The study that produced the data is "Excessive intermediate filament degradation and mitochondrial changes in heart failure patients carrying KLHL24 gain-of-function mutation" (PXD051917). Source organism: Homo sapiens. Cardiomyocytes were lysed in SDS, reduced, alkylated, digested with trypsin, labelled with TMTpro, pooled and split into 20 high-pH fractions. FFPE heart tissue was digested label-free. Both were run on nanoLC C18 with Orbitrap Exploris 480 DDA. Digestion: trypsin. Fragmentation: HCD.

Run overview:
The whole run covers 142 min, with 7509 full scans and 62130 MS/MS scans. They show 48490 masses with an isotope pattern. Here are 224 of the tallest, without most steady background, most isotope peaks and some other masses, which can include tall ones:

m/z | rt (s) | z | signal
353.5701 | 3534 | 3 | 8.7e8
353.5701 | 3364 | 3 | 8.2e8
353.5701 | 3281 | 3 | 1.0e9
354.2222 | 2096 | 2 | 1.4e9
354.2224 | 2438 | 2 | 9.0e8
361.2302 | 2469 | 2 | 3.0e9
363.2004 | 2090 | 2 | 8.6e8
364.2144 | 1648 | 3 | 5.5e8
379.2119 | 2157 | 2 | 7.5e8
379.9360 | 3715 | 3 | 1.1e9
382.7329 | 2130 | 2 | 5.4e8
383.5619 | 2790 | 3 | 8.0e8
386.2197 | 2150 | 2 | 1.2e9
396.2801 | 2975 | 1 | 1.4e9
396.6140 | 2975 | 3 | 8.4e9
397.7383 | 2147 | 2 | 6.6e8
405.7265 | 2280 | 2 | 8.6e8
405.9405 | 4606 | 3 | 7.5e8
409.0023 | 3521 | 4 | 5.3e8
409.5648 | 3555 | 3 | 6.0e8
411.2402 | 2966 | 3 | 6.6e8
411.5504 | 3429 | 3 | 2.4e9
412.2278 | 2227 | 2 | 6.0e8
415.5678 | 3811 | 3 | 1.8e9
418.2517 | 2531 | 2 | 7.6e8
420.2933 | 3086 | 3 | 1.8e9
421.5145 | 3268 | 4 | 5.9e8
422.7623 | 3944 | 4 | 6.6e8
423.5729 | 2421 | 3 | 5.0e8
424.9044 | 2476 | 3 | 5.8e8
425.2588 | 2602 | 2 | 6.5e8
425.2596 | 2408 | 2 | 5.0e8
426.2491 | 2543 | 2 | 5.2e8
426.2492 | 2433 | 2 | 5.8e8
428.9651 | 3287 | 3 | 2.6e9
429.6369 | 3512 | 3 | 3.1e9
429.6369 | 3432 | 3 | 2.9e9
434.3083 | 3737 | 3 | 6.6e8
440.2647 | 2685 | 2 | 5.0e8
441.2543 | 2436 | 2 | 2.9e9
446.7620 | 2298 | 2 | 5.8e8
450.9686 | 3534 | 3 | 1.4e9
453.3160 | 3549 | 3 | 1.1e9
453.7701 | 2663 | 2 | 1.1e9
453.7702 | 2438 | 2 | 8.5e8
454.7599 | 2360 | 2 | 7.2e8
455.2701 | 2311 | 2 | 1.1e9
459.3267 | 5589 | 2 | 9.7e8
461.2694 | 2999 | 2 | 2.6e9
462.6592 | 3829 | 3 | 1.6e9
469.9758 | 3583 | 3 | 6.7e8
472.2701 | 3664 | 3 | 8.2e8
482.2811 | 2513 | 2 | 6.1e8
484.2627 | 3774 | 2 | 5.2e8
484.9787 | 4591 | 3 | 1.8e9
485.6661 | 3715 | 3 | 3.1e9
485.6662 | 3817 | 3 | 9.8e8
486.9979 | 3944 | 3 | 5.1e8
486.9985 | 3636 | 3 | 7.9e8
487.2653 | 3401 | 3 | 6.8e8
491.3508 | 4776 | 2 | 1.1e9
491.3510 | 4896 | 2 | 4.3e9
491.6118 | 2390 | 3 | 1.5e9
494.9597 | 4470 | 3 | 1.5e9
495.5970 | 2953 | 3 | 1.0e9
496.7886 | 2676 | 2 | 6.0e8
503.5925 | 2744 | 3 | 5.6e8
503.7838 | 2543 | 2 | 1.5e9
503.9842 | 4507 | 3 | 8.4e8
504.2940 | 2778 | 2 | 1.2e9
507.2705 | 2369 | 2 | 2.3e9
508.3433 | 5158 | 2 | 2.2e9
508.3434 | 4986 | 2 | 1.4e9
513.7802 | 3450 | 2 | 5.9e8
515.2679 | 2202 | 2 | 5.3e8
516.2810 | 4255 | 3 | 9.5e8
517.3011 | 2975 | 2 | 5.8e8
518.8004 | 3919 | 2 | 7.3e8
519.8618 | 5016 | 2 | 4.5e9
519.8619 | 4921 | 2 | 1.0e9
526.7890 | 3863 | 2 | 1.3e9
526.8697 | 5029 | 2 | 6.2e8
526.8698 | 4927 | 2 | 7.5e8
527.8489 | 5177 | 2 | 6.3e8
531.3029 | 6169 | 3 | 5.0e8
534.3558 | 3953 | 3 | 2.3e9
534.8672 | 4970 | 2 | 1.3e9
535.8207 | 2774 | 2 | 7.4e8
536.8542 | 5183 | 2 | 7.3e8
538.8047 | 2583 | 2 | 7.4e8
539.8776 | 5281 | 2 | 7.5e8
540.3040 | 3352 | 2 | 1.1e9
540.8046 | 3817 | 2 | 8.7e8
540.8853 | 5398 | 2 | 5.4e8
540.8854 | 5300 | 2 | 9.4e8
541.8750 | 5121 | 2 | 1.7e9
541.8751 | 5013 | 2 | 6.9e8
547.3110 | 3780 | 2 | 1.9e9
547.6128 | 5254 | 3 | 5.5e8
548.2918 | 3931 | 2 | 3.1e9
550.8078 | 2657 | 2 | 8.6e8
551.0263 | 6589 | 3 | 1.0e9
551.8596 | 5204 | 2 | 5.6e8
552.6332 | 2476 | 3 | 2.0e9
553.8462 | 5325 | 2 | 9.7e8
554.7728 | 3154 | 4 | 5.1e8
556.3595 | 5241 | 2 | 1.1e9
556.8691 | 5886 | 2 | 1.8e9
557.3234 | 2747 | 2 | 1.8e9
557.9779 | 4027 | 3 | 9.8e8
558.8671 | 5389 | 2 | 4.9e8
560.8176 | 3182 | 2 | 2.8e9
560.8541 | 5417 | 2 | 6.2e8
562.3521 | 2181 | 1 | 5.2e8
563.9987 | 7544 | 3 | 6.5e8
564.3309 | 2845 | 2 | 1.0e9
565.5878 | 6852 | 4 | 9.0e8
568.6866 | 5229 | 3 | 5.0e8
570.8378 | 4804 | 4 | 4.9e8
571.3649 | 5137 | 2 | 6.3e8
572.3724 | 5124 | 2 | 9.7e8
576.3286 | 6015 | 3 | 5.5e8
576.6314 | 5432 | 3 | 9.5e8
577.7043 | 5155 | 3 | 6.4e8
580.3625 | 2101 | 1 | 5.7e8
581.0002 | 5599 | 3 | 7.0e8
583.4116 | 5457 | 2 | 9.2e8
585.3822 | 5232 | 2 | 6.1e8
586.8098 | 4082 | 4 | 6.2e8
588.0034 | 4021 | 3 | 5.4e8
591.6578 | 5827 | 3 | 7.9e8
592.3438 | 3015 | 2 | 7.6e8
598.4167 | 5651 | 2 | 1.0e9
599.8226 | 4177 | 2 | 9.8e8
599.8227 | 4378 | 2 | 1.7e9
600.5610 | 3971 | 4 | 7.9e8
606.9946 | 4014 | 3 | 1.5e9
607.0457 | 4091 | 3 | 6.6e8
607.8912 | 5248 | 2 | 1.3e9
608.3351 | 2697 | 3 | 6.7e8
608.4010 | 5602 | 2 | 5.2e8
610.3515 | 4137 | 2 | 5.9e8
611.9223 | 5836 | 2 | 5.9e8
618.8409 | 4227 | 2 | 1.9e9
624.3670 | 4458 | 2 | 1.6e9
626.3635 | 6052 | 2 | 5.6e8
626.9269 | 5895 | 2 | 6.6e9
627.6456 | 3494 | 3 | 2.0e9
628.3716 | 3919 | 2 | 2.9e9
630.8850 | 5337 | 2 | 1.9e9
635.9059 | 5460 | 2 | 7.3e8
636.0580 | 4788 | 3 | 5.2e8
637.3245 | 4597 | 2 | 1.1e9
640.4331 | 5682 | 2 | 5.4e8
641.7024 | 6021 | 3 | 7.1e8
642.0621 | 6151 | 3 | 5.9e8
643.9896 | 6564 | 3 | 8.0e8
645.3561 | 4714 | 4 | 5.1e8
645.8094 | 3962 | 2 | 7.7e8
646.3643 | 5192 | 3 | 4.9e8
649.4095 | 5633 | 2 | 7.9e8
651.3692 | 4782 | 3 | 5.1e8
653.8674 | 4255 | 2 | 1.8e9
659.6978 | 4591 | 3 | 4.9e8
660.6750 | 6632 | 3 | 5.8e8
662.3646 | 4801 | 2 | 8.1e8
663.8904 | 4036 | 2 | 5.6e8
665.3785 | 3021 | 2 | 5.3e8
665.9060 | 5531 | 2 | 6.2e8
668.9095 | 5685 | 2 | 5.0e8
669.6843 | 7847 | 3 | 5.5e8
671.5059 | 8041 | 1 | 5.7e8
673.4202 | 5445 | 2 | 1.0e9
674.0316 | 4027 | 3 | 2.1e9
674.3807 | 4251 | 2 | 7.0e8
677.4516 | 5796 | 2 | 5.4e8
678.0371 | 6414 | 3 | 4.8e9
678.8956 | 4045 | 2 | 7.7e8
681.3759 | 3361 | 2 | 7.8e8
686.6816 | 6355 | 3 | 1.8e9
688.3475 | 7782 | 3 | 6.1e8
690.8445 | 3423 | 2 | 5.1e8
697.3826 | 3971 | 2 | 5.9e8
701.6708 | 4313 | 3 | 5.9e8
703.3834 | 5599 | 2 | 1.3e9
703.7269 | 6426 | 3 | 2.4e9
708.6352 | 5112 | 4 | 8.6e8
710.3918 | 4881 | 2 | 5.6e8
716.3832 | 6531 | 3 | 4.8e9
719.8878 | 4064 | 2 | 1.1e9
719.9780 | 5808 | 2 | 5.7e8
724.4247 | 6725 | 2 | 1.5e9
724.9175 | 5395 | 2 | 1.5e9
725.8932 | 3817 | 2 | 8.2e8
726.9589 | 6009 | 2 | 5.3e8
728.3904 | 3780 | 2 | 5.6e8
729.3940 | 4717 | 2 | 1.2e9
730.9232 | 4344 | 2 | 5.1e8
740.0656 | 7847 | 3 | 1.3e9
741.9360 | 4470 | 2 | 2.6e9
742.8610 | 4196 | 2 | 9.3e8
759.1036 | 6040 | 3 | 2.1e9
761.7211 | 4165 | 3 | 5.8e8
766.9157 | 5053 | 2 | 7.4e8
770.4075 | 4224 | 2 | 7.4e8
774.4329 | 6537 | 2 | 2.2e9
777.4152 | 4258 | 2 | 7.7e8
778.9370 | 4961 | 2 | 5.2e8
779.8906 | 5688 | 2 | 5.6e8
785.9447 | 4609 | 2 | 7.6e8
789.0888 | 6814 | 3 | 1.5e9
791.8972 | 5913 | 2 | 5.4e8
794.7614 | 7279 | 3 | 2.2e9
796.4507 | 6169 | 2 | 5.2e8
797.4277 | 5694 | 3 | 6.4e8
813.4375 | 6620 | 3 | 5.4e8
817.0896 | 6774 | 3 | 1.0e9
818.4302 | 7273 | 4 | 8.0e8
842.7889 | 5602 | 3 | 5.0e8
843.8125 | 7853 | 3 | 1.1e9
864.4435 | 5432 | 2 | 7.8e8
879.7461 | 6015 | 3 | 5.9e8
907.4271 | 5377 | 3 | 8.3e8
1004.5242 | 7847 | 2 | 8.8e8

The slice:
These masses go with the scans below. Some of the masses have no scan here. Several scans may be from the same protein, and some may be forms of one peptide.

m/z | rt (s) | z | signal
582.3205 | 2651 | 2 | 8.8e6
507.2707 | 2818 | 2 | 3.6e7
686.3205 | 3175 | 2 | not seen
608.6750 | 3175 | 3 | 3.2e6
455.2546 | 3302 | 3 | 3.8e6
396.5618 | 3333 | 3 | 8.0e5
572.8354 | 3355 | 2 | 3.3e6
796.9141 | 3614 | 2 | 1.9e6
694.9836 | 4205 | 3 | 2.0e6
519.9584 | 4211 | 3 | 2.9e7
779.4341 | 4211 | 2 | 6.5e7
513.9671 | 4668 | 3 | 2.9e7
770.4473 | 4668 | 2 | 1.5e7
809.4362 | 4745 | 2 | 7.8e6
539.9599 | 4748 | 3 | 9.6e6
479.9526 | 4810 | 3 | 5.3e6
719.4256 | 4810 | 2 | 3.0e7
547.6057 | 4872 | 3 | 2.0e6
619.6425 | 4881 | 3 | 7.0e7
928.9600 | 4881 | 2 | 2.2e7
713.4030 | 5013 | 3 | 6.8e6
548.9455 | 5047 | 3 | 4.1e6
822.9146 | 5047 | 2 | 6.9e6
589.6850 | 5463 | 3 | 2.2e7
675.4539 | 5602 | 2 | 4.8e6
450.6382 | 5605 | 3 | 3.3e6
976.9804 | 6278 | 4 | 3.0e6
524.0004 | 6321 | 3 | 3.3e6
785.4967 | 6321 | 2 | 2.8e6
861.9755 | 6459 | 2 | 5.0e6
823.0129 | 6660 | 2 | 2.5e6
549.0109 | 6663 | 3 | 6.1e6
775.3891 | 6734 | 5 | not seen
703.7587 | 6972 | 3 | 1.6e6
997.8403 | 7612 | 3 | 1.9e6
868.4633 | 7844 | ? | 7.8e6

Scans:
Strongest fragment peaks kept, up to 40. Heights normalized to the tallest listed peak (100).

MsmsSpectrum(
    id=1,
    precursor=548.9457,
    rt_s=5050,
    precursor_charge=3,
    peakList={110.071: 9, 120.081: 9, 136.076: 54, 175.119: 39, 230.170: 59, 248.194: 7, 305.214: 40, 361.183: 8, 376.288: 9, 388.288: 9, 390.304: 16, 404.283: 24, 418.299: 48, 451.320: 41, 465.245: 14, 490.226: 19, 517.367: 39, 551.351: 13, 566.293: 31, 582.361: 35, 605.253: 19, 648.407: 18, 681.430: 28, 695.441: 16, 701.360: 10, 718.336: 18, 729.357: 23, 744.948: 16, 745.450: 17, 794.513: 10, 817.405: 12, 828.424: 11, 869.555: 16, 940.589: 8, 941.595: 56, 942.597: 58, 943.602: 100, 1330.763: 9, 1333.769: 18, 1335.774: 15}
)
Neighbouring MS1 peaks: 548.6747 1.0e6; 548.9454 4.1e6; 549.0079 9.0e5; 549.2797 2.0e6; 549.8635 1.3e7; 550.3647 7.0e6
Leading candidate: (+304.21)-C(+57.02)TYVVLDEADR
Conf.: 99%
Matched peaks: 136.076 imm. Y; 175.119 y1; 305.214 whole tag; 361.183 y3; 465.245 b1; 490.226 y4; 566.293 b2; 605.253 y5; 701.360 a3; 718.336 y6; 729.357 b3; 817.405 y7; 828.424 b4

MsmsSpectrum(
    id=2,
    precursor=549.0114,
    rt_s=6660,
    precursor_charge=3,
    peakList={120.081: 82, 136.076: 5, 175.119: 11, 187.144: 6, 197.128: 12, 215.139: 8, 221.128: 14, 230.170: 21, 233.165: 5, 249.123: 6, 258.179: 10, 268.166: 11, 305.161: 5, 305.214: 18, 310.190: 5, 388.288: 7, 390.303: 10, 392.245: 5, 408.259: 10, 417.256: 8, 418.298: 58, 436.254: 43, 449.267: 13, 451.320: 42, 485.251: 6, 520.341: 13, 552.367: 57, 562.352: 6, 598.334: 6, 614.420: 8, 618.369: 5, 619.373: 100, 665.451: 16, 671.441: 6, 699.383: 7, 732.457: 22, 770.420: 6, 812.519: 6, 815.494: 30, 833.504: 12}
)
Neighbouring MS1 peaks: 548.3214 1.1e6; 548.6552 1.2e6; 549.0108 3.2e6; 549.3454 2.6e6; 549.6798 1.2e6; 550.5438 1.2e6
Leading candidate: (+304.21)-SGVAITFLTK(+304.21)
Conf.: 99%
Matched peaks: 120.081 imm. F; 187.144 IT-CO internal; 197.128 IT-H2O internal; 215.139 IT internal; 221.128 TF-CO internal; 249.123 TF internal; 305.214 whole tag; 392.245 b1; 449.267 b2; 451.320 y1; 520.341 a3; 552.367 y2; 619.373 b4; 665.451 y3; 732.457 b5; 812.519 y4; 815.494 b6-H2O; 833.504 b6
Apparently also in the isolation window: (+304.21)-LPVGTTATLYFR (3+), giving 175.119 y1; 485.251 y3; 598.334 y4; 614.420 b3; 671.441 b4; 699.383 y5; 770.420 y6

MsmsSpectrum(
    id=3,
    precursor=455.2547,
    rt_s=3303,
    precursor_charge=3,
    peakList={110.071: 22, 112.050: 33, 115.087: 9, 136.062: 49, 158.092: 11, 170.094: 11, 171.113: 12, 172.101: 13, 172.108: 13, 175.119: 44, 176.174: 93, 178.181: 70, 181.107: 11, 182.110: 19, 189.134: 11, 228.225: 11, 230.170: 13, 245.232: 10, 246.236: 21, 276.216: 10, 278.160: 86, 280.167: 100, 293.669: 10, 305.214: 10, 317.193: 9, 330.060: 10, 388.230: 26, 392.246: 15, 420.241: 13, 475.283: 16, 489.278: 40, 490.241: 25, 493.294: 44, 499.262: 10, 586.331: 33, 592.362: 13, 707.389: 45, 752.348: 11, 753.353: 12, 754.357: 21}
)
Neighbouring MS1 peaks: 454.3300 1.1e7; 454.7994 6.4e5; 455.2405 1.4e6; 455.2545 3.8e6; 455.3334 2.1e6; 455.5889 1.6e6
Leading candidate: (+304.21)-STVDAPTAAGR(+14.02)
Conf.: 85%
Matched peaks: 172.108 y1-NH3; 189.134 y1; 293.669 y6²⁺; 305.214 whole tag; 317.193 y3; 388.230 y4; 392.246 b1; 475.283 b2-H2O; 489.278 y5; 493.294 b2; 586.331 y6; 592.362 b3; 707.389 b4

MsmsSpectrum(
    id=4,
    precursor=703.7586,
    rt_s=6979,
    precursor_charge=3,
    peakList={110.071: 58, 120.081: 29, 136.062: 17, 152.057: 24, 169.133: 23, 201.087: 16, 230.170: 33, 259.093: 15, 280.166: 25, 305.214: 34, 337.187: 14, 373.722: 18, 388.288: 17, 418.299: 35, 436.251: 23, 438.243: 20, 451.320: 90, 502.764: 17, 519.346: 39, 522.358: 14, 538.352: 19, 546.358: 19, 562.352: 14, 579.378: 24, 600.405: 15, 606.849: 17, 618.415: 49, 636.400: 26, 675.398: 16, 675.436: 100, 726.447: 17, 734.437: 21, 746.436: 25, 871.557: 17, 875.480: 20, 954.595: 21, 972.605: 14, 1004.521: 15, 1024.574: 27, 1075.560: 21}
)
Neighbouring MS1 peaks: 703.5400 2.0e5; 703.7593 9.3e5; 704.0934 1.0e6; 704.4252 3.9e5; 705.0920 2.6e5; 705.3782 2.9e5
Leading candidate: (+304.21)-LTVGPVTLPSNFQK(+304.21)
Conf.: 99%
Matched peaks: 120.081 imm. F; 305.214 whole tag; 418.299 b1; 451.320 y1; 519.346 b2; 562.352 y2-NH3; 579.378 y2; 600.405 b3-H2O; 618.415 b3; 675.436 b4; 726.447 y3; 871.557 b6; 954.595 b7-H2O; 972.605 b7; 1024.574 y6
Apparently also in the isolation window: (+304.21)-LQEAEEAVEAVNAK(+304.21) (3+), giving 522.358 y2; 546.358 b2; 636.400 y3; 675.398 b3; 746.436 b4; 875.480 b5; 1004.521 b6; 1075.560 b7

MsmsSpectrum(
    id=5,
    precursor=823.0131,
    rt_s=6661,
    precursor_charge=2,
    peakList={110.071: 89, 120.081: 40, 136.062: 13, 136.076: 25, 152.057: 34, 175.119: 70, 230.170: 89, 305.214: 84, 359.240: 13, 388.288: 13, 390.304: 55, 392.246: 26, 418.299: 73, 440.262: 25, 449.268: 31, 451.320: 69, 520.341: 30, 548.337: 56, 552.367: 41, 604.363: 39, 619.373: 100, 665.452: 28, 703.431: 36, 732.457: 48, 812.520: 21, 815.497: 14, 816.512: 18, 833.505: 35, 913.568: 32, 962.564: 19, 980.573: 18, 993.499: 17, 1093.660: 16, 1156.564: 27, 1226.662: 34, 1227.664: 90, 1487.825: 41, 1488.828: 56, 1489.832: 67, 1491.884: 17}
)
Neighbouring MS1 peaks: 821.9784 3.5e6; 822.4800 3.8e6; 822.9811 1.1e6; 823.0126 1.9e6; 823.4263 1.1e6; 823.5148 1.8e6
The same neutral mass as scan 2, in a different charge state and at about the same time. Recurring here: that scan's b2, b4, b5, b6, y1, y2, y3 and y4.
Leading candidate: (+304.21)-SGVAITFLTK(+304.21)
Conf.: 99%
Matched peaks: 120.081 imm. F; 305.214 whole tag; 392.246 b1; 449.268 b2; 451.320 y1; 520.341 a3; 548.337 b3; 552.367 y2; 619.373 b4; 665.452 y3; 732.457 b5; 812.520 y4; 815.497 b6-H2O; 833.505 b6; 913.568 y5; 962.564 b7-H2O; 980.573 b7; 1093.660 b8
Apparently also in the isolation window: (+304.21)-LADVLEETHYENGEYIIR (3+), giving 175.119 y1; 604.363 b3; 703.431 b4; 816.512 b5; 993.499 y8; 1156.564 y9

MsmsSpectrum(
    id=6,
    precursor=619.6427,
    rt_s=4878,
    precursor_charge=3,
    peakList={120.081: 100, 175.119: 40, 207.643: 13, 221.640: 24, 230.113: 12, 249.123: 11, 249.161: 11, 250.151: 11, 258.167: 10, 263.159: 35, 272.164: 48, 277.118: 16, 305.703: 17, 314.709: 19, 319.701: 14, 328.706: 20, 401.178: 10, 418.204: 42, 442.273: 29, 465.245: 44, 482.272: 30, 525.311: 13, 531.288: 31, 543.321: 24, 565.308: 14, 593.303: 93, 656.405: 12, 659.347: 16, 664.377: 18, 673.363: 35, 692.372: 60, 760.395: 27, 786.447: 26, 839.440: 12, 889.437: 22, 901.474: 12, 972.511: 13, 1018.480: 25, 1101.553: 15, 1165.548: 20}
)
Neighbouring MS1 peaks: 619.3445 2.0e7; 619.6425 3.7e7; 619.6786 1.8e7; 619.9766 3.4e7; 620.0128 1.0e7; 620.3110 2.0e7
Leading candidate: (+304.21)-C(+57.02)QVFEETQIGGER
Conf.: 99%
Matched peaks: 120.081 imm. F; 175.119 y1; 230.113 TQ internal; 249.123 FE-CO internal; 277.118 FE internal; 401.178 y4-NH3; 418.204 y4; 465.245 b1; 531.288 y5; 565.308 a2; 593.303 b2; 659.347 y6; 664.377 a3; 692.372 b3; 760.395 y7; 839.440 b4; 889.437 y8; 1018.480 y9; 1165.548 y10
Apparently also in the isolation window: (+304.21)-HTLVEADIGIQAER (3+), giving 543.321 b2; 656.405 b3; 673.363 y6; 786.447 y7; 901.474 y8; 972.511 y9; 1101.553 y10

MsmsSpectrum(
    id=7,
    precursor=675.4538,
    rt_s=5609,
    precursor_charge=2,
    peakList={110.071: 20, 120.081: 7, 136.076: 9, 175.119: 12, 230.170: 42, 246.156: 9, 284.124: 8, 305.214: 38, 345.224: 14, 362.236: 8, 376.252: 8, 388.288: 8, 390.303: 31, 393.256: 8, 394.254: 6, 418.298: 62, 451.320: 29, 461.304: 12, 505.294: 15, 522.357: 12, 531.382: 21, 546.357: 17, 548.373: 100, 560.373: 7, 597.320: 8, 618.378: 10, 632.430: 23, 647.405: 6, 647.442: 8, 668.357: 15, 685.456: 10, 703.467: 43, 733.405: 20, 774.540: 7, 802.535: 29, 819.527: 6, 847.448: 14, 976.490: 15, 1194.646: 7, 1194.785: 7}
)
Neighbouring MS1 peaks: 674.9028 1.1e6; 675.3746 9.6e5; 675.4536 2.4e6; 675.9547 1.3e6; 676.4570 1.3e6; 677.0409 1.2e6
Leading candidate: (+304.21)-IITAVPK(+304.21)
Conf.: 99%
Matched peaks: 305.214 whole tag; 390.303 a1; 418.298 b1; 451.320 y1; 531.382 b2; 548.373 y2; 632.430 b3; 647.442 y3; 685.456 b4-H2O; 703.467 b4; 774.540 a5; 802.535 b5; 819.527 y5

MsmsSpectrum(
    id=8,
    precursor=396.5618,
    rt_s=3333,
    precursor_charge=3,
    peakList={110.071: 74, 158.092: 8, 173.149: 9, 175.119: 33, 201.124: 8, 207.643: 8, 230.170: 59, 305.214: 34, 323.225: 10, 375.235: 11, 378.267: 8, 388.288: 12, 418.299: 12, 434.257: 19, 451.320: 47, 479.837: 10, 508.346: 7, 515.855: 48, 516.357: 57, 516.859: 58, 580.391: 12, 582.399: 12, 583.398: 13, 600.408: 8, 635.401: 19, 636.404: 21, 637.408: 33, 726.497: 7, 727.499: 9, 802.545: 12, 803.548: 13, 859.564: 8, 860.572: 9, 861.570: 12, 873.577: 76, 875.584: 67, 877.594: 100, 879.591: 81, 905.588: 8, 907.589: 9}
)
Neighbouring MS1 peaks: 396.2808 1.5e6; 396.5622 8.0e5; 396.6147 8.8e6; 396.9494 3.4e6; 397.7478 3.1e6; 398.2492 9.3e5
Leading candidate: (+304.21)-IEHELSR
Conf.: 40%
Could also be: (+304.21)-EIEHLSR (10%)
Matched peaks, assuming the first: 110.071 imm. H; 158.092 y1-NH3; 175.119 y1; 305.214 whole tag; 375.235 y3; 418.299 b1

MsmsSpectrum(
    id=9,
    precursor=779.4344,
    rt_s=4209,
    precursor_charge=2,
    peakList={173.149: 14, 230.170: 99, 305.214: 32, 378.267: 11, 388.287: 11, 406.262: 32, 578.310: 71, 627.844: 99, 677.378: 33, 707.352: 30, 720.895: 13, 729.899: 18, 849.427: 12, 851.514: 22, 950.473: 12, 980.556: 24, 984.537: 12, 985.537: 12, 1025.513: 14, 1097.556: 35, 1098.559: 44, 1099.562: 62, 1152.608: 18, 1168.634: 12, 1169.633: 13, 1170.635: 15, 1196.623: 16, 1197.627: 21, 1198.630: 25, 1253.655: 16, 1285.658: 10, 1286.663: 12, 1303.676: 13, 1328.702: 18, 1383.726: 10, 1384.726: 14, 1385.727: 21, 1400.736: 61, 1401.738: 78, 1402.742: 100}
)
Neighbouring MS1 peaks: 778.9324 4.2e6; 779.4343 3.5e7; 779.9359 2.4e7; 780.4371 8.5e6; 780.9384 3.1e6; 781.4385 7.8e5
Leading candidate: (+304.21)-TGDEK(+304.21)DVSV
Conf.: 98%
Matched peaks: 305.214 whole tag; 378.267 a1; 406.262 b1; 578.310 b3; 627.844 b6²⁺; 677.378 b7²⁺; 707.352 b4; 720.895 b8²⁺; 851.514 y5; 980.556 y6; 1152.608 y8

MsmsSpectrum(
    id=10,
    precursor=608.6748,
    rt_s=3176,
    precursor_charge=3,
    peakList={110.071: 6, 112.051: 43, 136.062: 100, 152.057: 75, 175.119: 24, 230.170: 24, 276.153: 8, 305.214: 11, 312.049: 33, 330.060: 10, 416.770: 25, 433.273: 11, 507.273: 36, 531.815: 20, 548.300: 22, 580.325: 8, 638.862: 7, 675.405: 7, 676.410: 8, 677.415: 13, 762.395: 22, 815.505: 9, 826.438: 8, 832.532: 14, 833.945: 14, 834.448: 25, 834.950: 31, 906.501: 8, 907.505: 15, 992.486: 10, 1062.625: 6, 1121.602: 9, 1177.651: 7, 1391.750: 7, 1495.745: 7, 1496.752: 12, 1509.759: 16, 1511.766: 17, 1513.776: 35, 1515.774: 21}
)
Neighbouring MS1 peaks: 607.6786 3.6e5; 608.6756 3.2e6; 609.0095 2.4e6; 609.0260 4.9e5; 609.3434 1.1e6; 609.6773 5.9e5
Leading candidate: (+304.21)-QDVDTEPQK(+304.21)R
Conf.: 99%
Matched peaks: 175.119 y1; 305.214 whole tag; 416.770 y4²⁺; 433.273 b1; 531.815 y6²⁺; 548.300 b2; 580.325 y7-H2O²⁺; 638.862 y8²⁺; 762.395 b4; 815.505 y4-NH3; 832.532 y4; 992.486 b6; 1062.625 y6; 1177.651 y7; 1391.750 y9

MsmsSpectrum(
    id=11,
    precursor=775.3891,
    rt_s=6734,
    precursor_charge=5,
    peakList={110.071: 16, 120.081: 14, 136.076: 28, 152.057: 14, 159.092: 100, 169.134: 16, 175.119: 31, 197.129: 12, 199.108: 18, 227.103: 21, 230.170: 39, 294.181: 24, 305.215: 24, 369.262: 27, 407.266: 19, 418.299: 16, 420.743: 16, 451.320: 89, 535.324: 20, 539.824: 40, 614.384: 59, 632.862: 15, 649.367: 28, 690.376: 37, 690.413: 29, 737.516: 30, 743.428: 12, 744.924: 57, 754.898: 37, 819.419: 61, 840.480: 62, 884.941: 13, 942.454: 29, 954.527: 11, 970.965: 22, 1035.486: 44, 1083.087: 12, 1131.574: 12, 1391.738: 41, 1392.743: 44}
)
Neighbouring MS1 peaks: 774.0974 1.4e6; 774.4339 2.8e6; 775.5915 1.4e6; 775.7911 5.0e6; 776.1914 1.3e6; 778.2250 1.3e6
Leading candidate: (+304.21)-K(+304.21)PEDWDEEMDGEWEPPVIQNPEYK(+304.21)
Conf.: 99%
Matched peaks: 136.076 imm. Y; 159.092 imm. W; 169.134 PV-CO internal; 197.129 PV internal; 199.108 PE-CO internal; 227.103 PE internal; 294.181 PPV internal; 305.215 whole tag; 369.262 b1²⁺; 407.266 PPVI internal; 420.743 y4²⁺; 451.320 y1; 535.324 PPVIQ internal; 539.824 b4²⁺; 614.384 y2; 632.862 b5²⁺; 649.367 PPVIQN internal; 690.376 b6²⁺; 737.516 b1; 743.428 y3; 744.924 y10²⁺; 754.898 b7²⁺; 819.419 b8²⁺; 840.480 y4; 884.941 b9²⁺; 942.454 b10²⁺; 954.527 y5; 970.965 b11²⁺; 1035.486 b12²⁺

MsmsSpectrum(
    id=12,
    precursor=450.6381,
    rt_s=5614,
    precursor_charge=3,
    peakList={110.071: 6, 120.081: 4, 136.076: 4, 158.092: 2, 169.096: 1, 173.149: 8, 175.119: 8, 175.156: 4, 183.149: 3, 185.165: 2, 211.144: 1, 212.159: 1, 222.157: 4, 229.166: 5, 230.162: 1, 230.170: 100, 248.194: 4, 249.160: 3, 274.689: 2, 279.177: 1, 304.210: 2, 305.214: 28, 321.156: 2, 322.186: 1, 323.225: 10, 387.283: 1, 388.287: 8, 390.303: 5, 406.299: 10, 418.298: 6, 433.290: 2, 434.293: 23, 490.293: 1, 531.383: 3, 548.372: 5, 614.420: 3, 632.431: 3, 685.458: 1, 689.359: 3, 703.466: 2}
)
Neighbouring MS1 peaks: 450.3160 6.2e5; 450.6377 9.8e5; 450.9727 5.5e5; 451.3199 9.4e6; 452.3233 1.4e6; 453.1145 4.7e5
The same neutral mass as scan 7, in a different charge state and at about the same time. Shared peaks include scan 7's b1, b2, b3, b4 and y2.
Leading candidate: (+304.21)-IITAVPK(+304.21)
Conf.: 95%
Matched peaks: 274.689 y2²⁺; 305.214 whole tag; 390.303 a1; 418.298 b1; 434.293 y1-NH3; 531.383 b2; 548.372 y2; 614.420 b3-H2O; 632.431 b3; 685.458 b4-H2O; 703.466 b4

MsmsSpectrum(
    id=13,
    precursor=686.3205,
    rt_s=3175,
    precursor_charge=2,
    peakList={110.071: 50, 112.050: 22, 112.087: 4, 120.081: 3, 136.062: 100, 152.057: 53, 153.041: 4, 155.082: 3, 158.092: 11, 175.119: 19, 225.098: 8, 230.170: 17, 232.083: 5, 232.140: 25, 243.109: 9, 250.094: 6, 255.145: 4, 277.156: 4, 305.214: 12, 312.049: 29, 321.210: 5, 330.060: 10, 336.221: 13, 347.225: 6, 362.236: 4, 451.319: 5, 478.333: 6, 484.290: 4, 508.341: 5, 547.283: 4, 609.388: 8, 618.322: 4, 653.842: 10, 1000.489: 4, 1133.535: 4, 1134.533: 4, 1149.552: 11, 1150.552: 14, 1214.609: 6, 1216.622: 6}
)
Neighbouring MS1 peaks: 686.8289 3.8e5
Leading candidate: (+304.21)-SFSSSAEEHS
Conf.: 60%
Matched peaks: 110.071 imm. H; 120.081 imm. F; 225.098 y2-H2O; 243.109 y2; 305.214 whole tag; 1000.489 b7

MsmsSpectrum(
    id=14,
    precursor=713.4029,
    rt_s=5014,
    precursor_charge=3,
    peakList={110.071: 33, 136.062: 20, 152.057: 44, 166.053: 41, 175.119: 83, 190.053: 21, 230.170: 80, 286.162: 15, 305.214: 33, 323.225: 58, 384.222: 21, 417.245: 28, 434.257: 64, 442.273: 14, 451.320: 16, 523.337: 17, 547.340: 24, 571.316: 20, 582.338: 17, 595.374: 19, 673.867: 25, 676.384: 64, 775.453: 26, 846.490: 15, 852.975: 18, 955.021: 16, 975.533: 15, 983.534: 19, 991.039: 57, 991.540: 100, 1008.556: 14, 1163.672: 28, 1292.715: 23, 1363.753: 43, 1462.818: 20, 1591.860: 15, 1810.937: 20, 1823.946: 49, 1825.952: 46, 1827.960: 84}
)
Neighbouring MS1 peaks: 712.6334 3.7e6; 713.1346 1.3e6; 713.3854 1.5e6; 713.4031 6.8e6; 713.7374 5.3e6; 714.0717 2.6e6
Leading candidate: (+304.21)-ELEVAEGGK(+304.21)AELER
Conf.: 99%
Matched peaks: 175.119 y1; 305.214 whole tag; 417.245 y3; 434.257 b1; 547.340 b2; 582.338 y8²⁺; 673.867 y10-NH3²⁺; 676.384 b3; 775.453 b4; 846.490 b5; 852.975 y13²⁺; 975.533 b6; 1163.672 y8; 1292.715 y9; 1363.753 y10; 1462.818 y11; 1591.860 y12

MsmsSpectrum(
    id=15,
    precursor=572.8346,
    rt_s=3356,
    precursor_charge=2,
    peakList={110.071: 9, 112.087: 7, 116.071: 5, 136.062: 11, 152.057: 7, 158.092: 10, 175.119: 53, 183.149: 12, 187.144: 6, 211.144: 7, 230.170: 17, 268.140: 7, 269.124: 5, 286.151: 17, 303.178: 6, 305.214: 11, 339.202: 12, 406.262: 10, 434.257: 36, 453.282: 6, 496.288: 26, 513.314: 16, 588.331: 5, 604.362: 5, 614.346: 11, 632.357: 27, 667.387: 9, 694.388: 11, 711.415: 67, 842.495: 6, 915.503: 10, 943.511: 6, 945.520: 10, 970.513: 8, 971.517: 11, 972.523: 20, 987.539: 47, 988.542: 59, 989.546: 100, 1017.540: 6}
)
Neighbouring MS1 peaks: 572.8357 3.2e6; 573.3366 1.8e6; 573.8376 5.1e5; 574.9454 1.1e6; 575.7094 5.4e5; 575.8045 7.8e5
Leading candidate: (+304.21)-EPTPIQR
Conf.: 95%
Matched peaks: 112.087 imm. R-NH3; 158.092 y1-NH3; 175.119 y1; 183.149 PI-CO internal; 211.144 PI internal; 286.151 y2-NH3; 303.178 y2; 305.214 whole tag; 339.202 PIQ internal; 406.262 a1; 434.257 b1; 496.288 y4-NH3; 513.314 y4; 604.362 a3; 614.346 b3-H2O; 632.357 b3; 694.388 y6-NH3; 711.415 y6; 842.495 b5

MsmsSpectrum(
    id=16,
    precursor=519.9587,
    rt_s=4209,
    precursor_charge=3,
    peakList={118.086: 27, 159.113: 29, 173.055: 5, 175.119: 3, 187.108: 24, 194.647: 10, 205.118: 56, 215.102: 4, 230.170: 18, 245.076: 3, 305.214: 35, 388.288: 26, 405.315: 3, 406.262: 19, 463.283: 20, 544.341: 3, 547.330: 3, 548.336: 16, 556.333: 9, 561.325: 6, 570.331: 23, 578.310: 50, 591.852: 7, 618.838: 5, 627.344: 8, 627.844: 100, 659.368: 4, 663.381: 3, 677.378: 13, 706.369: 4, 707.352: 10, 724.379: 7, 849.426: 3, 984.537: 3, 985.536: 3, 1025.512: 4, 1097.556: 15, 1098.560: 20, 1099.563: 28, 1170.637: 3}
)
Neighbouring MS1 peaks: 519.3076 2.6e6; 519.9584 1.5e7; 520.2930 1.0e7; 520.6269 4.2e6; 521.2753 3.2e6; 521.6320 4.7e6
Same neutral mass as scan 9, in a different charge state and at about the same time. Recurring here: that scan's b1, b3, b4, b6²⁺ and b7²⁺.
Leading candidate: (+304.21)-TGDEK(+304.21)DVSV
Conf.: 99%
Matched peaks: 118.086 y1; 173.055 GD internal; 187.108 y2-H2O; 205.118 y2; 215.102 DV internal; 245.076 DE internal; 305.214 whole tag; 406.262 b1; 463.283 b2; 548.336 K(+304.21)D internal; 561.325 b5-H2O²⁺; 570.331 b5²⁺; 578.310 b3; 618.838 b6-H2O²⁺; 627.844 b6²⁺; 677.378 b7²⁺; 707.352 b4

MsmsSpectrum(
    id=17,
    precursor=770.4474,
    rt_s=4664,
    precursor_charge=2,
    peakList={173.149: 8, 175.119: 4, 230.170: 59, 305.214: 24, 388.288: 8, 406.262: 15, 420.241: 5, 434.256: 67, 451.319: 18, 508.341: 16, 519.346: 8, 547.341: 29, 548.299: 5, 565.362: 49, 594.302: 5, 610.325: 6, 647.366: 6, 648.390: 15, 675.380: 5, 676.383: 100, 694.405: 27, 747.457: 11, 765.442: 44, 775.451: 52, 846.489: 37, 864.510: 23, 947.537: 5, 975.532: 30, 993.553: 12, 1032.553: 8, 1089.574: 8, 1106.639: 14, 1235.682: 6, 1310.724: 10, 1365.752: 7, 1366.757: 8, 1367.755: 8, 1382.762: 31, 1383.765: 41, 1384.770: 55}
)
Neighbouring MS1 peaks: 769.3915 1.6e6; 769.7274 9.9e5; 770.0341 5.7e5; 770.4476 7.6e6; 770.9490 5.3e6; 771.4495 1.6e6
Compared with scan 14, this peptide measures about 598.31 Da lighter. Shared peaks include scan 14's b1, b2, b3, b4, b5 and b6. Moved by the same mass: scan 14's y8 to 565.362 (y3 here), y9 to 694.405 (y4 here), y10 to 765.442 (y5 here), y11 to 864.510 (y6 here), y12 to 993.553 (y7 here).
Leading candidate: (+304.21)-ELEVAEGGK(+304.21)
Conf.: 99%
Matched peaks: 305.214 whole tag; 406.262 a1; 434.256 b1; 451.319 y1; 508.341 y2; 519.346 a2; 547.341 b2; 565.362 y3; 648.390 a3; 676.383 b3; 694.405 y4; 747.457 a4; 765.442 y5; 775.451 b4; 846.489 b5; 864.510 y6; 947.537 a6; 975.532 b6; 993.553 y7; 1032.553 b7; 1089.574 b8; 1106.639 y8

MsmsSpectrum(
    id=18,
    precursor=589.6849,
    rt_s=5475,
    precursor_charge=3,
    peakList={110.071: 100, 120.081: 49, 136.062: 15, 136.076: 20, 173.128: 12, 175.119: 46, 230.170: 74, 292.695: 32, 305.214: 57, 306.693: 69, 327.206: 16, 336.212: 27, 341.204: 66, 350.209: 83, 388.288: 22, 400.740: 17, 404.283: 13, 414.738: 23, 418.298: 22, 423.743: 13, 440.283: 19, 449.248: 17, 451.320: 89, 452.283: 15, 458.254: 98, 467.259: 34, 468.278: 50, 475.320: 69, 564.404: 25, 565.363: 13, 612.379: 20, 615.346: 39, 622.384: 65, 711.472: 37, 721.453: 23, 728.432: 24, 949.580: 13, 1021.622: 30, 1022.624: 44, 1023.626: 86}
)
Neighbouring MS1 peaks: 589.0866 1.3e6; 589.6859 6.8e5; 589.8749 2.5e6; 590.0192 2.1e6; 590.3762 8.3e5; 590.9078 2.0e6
Leading candidate: (+304.21)-LGHSFSLVGNK(+304.21)
Conf.: 99%
Matched peaks: 110.071 imm. H; 120.081 imm. F; 305.214 whole tag; 306.693 b3²⁺; 341.204 b4-H2O²⁺; 350.209 b4²⁺; 414.738 b5-H2O²⁺; 418.298 b1; 423.743 b5²⁺; 451.320 y1; 452.283 y6-H2O²⁺; 458.254 b6-H2O²⁺; 467.259 b6²⁺; 475.320 b2; 565.363 y2; 612.379 b3; 622.384 y3; 721.453 y4

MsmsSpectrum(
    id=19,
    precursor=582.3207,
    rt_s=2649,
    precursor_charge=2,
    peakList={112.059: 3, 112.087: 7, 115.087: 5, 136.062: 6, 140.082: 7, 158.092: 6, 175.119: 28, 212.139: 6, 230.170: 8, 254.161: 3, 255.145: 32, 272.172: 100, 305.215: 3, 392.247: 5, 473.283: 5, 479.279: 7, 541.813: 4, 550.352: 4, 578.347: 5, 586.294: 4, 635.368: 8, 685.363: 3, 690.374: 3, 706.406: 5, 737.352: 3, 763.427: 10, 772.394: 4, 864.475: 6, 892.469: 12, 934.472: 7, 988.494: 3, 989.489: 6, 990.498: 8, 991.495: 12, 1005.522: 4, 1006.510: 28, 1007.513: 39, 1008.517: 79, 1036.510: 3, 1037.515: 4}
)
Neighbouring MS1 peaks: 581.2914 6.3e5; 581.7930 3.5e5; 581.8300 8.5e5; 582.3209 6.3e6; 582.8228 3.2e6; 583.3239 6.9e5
Leading candidate: (+304.21)-SSVGAGEPR
Conf.: 99%
Matched peaks: 112.087 imm. R-NH3; 158.092 y1-NH3; 175.119 y1; 254.161 y2-H2O; 255.145 y2-NH3; 272.172 y2; 305.215 whole tag; 392.247 b1; 479.279 b2; 550.352 a3; 578.347 b3; 586.294 y6; 635.368 b4; 685.363 y7; 706.406 b5; 763.427 b6; 772.394 y8; 864.475 a7; 892.469 b7

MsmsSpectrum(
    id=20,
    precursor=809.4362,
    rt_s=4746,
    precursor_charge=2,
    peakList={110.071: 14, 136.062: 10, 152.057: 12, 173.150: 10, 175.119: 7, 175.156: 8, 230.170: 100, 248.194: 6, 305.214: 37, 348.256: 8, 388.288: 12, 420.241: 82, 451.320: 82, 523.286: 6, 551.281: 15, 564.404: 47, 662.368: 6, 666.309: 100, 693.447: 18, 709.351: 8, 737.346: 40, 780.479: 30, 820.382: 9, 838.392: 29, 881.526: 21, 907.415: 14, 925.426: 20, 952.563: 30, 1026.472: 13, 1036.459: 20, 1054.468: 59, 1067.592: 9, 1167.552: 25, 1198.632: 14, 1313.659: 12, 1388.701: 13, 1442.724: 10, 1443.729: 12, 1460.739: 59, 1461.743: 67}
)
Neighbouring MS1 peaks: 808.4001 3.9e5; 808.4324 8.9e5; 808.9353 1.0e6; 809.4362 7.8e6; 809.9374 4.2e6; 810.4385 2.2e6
Leading candidate: (+304.21)-DMDATSELK(+304.21)
Conf.: 99%
Matched peaks: 305.214 whole tag; 420.241 b1; 451.320 y1; 523.286 a2; 551.281 b2; 564.404 y2; 666.309 b3; 693.447 y3; 709.351 a4; 737.346 b4; 780.479 y4; 820.382 b5-H2O; 838.392 b5; 881.526 y5; 907.415 b6-H2O; 925.426 b6; 952.563 y6; 1026.472 a7; 1036.459 b7-H2O; 1054.468 b7; 1067.592 y7; 1167.552 b8; 1198.632 y8

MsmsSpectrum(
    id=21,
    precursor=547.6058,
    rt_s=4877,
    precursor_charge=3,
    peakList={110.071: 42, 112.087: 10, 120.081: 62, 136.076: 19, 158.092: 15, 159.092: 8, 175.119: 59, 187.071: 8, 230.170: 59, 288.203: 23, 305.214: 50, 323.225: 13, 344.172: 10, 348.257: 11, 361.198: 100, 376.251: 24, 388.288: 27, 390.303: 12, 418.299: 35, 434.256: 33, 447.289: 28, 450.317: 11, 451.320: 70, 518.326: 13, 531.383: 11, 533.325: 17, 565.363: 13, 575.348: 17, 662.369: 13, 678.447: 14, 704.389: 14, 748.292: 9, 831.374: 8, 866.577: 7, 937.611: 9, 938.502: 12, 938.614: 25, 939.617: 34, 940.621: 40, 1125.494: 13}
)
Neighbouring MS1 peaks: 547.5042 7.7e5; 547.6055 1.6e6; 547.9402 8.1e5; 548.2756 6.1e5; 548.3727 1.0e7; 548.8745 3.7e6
Leading candidate: (+304.21)-LDEMTDRDWR
Conf.: 99%
Matched peaks: 112.087 imm. R-NH3; 158.092 y1-NH3; 159.092 imm. W; 175.119 y1; 305.214 whole tag; 344.172 y2-NH3; 361.198 y2; 390.303 a1; 418.299 b1; 533.325 b2; 662.369 b3; 831.374 y6-NH3

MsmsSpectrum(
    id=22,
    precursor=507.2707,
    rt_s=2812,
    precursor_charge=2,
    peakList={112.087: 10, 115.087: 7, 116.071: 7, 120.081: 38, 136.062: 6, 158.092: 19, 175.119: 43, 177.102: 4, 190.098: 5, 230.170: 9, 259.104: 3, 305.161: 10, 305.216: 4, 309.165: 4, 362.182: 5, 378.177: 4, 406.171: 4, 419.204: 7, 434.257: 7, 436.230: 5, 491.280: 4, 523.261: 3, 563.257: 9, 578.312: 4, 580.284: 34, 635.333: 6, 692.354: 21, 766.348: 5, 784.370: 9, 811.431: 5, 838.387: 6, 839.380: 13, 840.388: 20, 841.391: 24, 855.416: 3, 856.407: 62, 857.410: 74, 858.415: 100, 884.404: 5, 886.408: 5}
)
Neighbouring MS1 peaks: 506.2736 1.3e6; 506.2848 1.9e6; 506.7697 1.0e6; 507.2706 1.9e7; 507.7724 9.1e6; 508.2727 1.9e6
Leading candidate: (+304.21)-EGSGGFR
Conf.: 99%
Matched peaks: 112.087 imm. R-NH3; 120.081 imm. F; 158.092 y1-NH3; 175.119 y1; 259.104 GSGG internal; 305.161 y2-NH3; 305.216 whole tag; 362.182 y3-NH3; 419.204 y4-NH3; 434.257 b1; 436.230 y4; 491.280 b2; 523.261 y5; 563.257 y6-NH3; 578.312 b3; 580.284 y6; 635.333 b4; 692.354 b5

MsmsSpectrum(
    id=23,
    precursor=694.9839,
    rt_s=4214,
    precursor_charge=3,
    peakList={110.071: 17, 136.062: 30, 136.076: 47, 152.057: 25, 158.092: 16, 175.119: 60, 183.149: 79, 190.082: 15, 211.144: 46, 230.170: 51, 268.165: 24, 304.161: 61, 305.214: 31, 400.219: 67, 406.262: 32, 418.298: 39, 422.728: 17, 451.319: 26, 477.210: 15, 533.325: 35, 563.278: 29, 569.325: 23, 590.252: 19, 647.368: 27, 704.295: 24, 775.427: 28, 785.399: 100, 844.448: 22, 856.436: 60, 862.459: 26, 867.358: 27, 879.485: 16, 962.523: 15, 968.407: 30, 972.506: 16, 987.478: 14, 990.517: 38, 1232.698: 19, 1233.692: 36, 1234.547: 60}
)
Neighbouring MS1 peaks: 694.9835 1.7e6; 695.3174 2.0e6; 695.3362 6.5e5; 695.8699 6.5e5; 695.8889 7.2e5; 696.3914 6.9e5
Leading candidate: (+304.21)-TYTDAMQTYNGNDER
Conf.: 99%
Matched peaks: 136.076 imm. Y; 158.092 y1-NH3; 175.119 y1; 304.161 y2; 305.214 whole tag; 406.262 b1; 569.325 b2; 590.252 y5; 704.295 y6; 785.399 b4; 856.436 b5; 867.358 y7; 968.407 y8; 987.478 b6

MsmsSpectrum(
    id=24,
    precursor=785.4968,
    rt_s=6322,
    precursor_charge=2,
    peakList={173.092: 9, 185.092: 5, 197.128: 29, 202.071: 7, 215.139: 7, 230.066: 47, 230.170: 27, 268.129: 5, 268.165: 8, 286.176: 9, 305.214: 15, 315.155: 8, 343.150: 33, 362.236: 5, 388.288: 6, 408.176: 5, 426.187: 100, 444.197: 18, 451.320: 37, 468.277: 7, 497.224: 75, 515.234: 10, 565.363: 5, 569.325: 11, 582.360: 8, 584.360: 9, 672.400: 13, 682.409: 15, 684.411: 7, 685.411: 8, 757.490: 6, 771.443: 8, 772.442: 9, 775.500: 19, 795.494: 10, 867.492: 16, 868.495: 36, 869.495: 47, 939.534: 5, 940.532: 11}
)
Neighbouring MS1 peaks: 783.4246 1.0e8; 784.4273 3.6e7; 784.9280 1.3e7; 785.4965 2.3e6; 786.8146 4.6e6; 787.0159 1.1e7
Leading candidate: (+304.21)-YTIIPLNK(+304.21)
Conf.: 90%
Matched peaks: 305.214 whole tag; 451.320 y1; 468.277 b1; 565.363 y2; 569.325 b2; 682.409 b3; 757.490 y4-H2O; 775.500 y4; 795.494 b4

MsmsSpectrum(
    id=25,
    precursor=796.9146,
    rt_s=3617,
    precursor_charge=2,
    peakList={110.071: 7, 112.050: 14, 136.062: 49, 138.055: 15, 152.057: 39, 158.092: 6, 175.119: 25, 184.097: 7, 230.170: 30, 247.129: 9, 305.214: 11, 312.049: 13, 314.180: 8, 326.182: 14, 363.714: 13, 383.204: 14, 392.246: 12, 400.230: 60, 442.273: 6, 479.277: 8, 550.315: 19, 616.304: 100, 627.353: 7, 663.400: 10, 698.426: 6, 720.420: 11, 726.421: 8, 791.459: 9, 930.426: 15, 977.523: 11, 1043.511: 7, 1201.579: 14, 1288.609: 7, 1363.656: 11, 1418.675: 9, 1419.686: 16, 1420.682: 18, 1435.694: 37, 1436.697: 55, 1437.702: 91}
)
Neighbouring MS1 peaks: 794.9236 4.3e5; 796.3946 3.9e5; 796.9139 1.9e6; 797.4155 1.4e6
Leading candidate: (+304.21)-SSALGAADSEGPAR
Conf.: 99%
Matched peaks: 158.092 y1-NH3; 175.119 y1; 305.214 whole tag; 326.182 y3-NH3; 383.204 y4-NH3; 392.246 b1; 400.230 y4; 479.277 b2; 550.315 b3; 616.304 y6; 663.400 b4; 720.420 b5; 791.459 b6; 930.426 y10; 977.523 b8; 1043.511 y11; 1201.579 y13

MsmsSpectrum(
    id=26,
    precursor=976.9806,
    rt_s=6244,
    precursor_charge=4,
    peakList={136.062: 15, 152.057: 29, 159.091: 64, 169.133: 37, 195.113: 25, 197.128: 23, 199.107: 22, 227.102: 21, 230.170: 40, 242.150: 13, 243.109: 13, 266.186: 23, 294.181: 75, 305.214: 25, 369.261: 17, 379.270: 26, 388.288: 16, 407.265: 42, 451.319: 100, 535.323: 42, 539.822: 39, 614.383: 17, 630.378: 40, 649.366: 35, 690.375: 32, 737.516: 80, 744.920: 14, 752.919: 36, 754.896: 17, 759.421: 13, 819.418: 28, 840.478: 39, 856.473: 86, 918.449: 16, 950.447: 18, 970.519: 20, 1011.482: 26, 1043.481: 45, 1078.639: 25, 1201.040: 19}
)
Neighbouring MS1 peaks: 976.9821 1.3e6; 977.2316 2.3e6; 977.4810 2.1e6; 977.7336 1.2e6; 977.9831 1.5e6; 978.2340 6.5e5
Leading candidate: (+304.21)-K(+304.21)PEDWDEEM(+15.99)DGEWEPPVIQNP(+15.99)EYK(+304.21)
Conf.: 30%
Matched peaks: 159.091 imm. W; 169.133 PV-CO internal; 195.113 PP internal; 197.128 PV internal; 199.107 PE-CO internal; 227.102 PE internal; 242.150 IQ internal; 243.109 QN internal; 294.181 PPV internal; 305.214 whole tag; 369.261 b1²⁺; 407.265 PPVI internal; 451.319 y1; 535.323 PPVIQ internal; 539.822 b4²⁺; 614.383 y2; 649.366 PPVIQN internal; 690.375 b6²⁺; 737.516 b1; 752.919 y10²⁺; 754.896 b7²⁺; 819.418 b8²⁺; 856.473 y4; 950.447 b10²⁺; 970.519 y5; 1043.481 b12²⁺; 1078.639 b4; 1201.040 b14²⁺

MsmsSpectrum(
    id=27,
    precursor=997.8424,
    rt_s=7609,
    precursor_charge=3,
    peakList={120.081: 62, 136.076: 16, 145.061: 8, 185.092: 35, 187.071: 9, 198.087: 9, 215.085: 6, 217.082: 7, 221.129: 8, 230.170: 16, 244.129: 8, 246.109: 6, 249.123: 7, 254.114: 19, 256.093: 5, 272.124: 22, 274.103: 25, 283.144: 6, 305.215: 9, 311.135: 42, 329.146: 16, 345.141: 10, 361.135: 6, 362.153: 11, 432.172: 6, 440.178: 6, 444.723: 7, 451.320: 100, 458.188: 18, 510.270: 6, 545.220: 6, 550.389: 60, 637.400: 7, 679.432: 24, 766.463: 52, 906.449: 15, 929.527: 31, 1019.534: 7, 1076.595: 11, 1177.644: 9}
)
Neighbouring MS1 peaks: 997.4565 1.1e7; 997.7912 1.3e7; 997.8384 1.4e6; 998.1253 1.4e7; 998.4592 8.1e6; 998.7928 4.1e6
Leading candidate: (+304.21)-GQDATELESSDAFLLAADTDWK(+304.21)
Conf.: 60%
Matched peaks: 120.081 imm. F; 256.093 SDA-H2O internal; 274.103 SDA internal; 305.215 whole tag; 361.135 SSDA internal; 451.320 y1; 637.400 y2; 906.449 b6; 1019.534 b7

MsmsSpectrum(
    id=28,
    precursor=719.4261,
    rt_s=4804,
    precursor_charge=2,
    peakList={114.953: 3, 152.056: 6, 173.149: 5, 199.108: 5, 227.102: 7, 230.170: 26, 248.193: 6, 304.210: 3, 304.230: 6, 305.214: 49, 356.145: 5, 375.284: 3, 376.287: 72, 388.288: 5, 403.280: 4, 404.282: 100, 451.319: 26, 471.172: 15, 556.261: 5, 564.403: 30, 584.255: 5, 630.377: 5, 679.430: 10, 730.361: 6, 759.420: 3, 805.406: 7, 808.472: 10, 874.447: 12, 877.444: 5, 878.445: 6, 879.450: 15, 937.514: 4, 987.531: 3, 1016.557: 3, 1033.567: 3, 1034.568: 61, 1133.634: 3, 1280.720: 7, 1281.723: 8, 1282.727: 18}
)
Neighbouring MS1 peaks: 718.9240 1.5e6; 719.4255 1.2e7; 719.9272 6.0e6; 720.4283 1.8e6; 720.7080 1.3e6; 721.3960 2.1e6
Leading candidate: (+304.21)-VPEEDLK(+304.21)
Conf.: 99%
Matched peaks: 199.108 PE-CO internal; 227.102 PE internal; 305.214 whole tag; 356.145 PEE internal; 376.287 a1; 404.282 b1; 451.319 y1; 471.172 PEED internal; 564.403 y2; 584.255 PEEDL internal; 630.377 b3; 679.430 y3; 759.420 b4; 808.472 y4; 874.447 b5; 937.514 y5; 987.531 b6; 1016.557 y6-H2O; 1034.568 y6

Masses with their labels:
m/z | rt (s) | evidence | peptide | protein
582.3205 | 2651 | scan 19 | (+304.21)-SSVGAGEPR | HCFC1
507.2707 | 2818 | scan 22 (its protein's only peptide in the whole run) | (+304.21)-EGSGGFR | TSNAX (rests on one peptide)
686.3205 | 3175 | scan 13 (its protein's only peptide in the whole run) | (+304.21)-SFSSSAEEHS (uncertain) | SGTB, if the peptide is right (rests on one peptide)
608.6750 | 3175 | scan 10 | (+304.21)-QDVDTEPQK(+304.21)R | ZC3H13
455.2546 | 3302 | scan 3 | (+304.21)-STVDAPTAAGR(+14.02) | CCT7
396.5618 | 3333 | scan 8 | (+304.21)-IEHELSR (only a guess) | -
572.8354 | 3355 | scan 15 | (+304.21)-EPTPIQR | DDX23
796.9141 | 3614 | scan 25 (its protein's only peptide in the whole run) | (+304.21)-SSALGAADSEGPAR | HCN4 (rests on one peptide)
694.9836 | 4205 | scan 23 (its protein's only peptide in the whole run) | (+304.21)-TYTDAMQTYNGNDER | TSPAN7 (rests on one peptide)
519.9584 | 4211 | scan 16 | (+304.21)-TGDEK(+304.21)DVSV | CDC37
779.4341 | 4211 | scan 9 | (+304.21)-TGDEK(+304.21)DVSV | CDC37
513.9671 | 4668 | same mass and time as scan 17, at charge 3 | (+304.21)-ELEVAEGGK(+304.21) | CDC37
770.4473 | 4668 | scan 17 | (+304.21)-ELEVAEGGK(+304.21) | CDC37
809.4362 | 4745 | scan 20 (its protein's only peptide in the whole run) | (+304.21)-DMDATSELK(+304.21) | MMGT1 (rests on one peptide)
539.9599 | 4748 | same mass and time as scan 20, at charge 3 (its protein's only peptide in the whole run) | (+304.21)-DMDATSELK(+304.21) | MMGT1 (rests on one peptide)
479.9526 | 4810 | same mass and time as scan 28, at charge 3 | (+304.21)-VPEEDLK(+304.21) | CCT7
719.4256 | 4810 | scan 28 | (+304.21)-VPEEDLK(+304.21) | CCT7
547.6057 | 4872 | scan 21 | (+304.21)-LDEMTDRDWR | DDX23
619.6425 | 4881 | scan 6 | (+304.21)-C(+57.02)QVFEETQIGGER | CCT7
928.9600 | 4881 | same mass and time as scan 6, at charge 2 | (+304.21)-C(+57.02)QVFEETQIGGER | CCT7
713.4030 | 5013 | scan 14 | (+304.21)-ELEVAEGGK(+304.21)AELER | CDC37
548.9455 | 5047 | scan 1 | (+304.21)-C(+57.02)TYVVLDEADR | DDX23
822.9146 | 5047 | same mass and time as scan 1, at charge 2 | (+304.21)-C(+57.02)TYVVLDEADR | DDX23
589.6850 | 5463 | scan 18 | (+304.21)-LGHSFSLVGNK(+304.21) | HCFC1
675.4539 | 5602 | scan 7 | (+304.21)-IITAVPK(+304.21) | HCFC1
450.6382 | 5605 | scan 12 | (+304.21)-IITAVPK(+304.21) | HCFC1
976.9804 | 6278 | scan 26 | (+304.21)-K(+304.21)PEDWDEEM(+15.99)DGEWEPPVIQNP(+15.99)EYK(+304.21) (only a guess) | CALR, if the peptide is right
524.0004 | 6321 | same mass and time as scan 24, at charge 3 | (+304.21)-YTIIPLNK(+304.21) | SMC2
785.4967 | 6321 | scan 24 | (+304.21)-YTIIPLNK(+304.21) | SMC2
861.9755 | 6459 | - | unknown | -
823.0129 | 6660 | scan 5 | (+304.21)-SGVAITFLTK(+304.21) | DDX23
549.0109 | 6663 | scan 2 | (+304.21)-SGVAITFLTK(+304.21) | DDX23
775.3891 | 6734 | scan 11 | (+304.21)-K(+304.21)PEDWDEEMDGEWEPPVIQNPEYK(+304.21) | CALR
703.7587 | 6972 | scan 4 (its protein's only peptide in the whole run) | (+304.21)-LTVGPVTLPSNFQK(+304.21) | PGAP6 (rests on one peptide)
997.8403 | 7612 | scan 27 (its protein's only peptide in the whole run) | (+304.21)-GQDATELESSDAFLLAADTDWK(+304.21) (uncertain) | NDRG4 (or a close relative), if the peptide is right (rests on one peptide)
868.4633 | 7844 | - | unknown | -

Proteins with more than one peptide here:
- Scans 1, 2, 5, 15 and 21: 4 peptides of Probable ATP-dependent RNA helicase DDX23 (DDX23, Q9BUQ8). These scans cover residues 362-371, 413-419, 543-553 and 761-770 of its 820 residues.
- Scans 3, 6 and 28: 3 peptides of T-complex protein 1 subunit eta (CCT7, Q99832). These scans cover residues 314-320, 345-357 and 525-535 of its 543 residues.
- Scans 7, 12, 18 and 19: 3 peptides of Host cell factor 1 (HCFC1, P51610). These scans cover residues 138-148, 814-820 and 1245-1253 of its 2035 residues.
- Scans 9, 14, 16 and 17: 3 peptides of Hsp90 co-chaperone Cdc37 (CDC37, Q16543). These scans cover residues 70-83 and 370-378 of its 378 residues.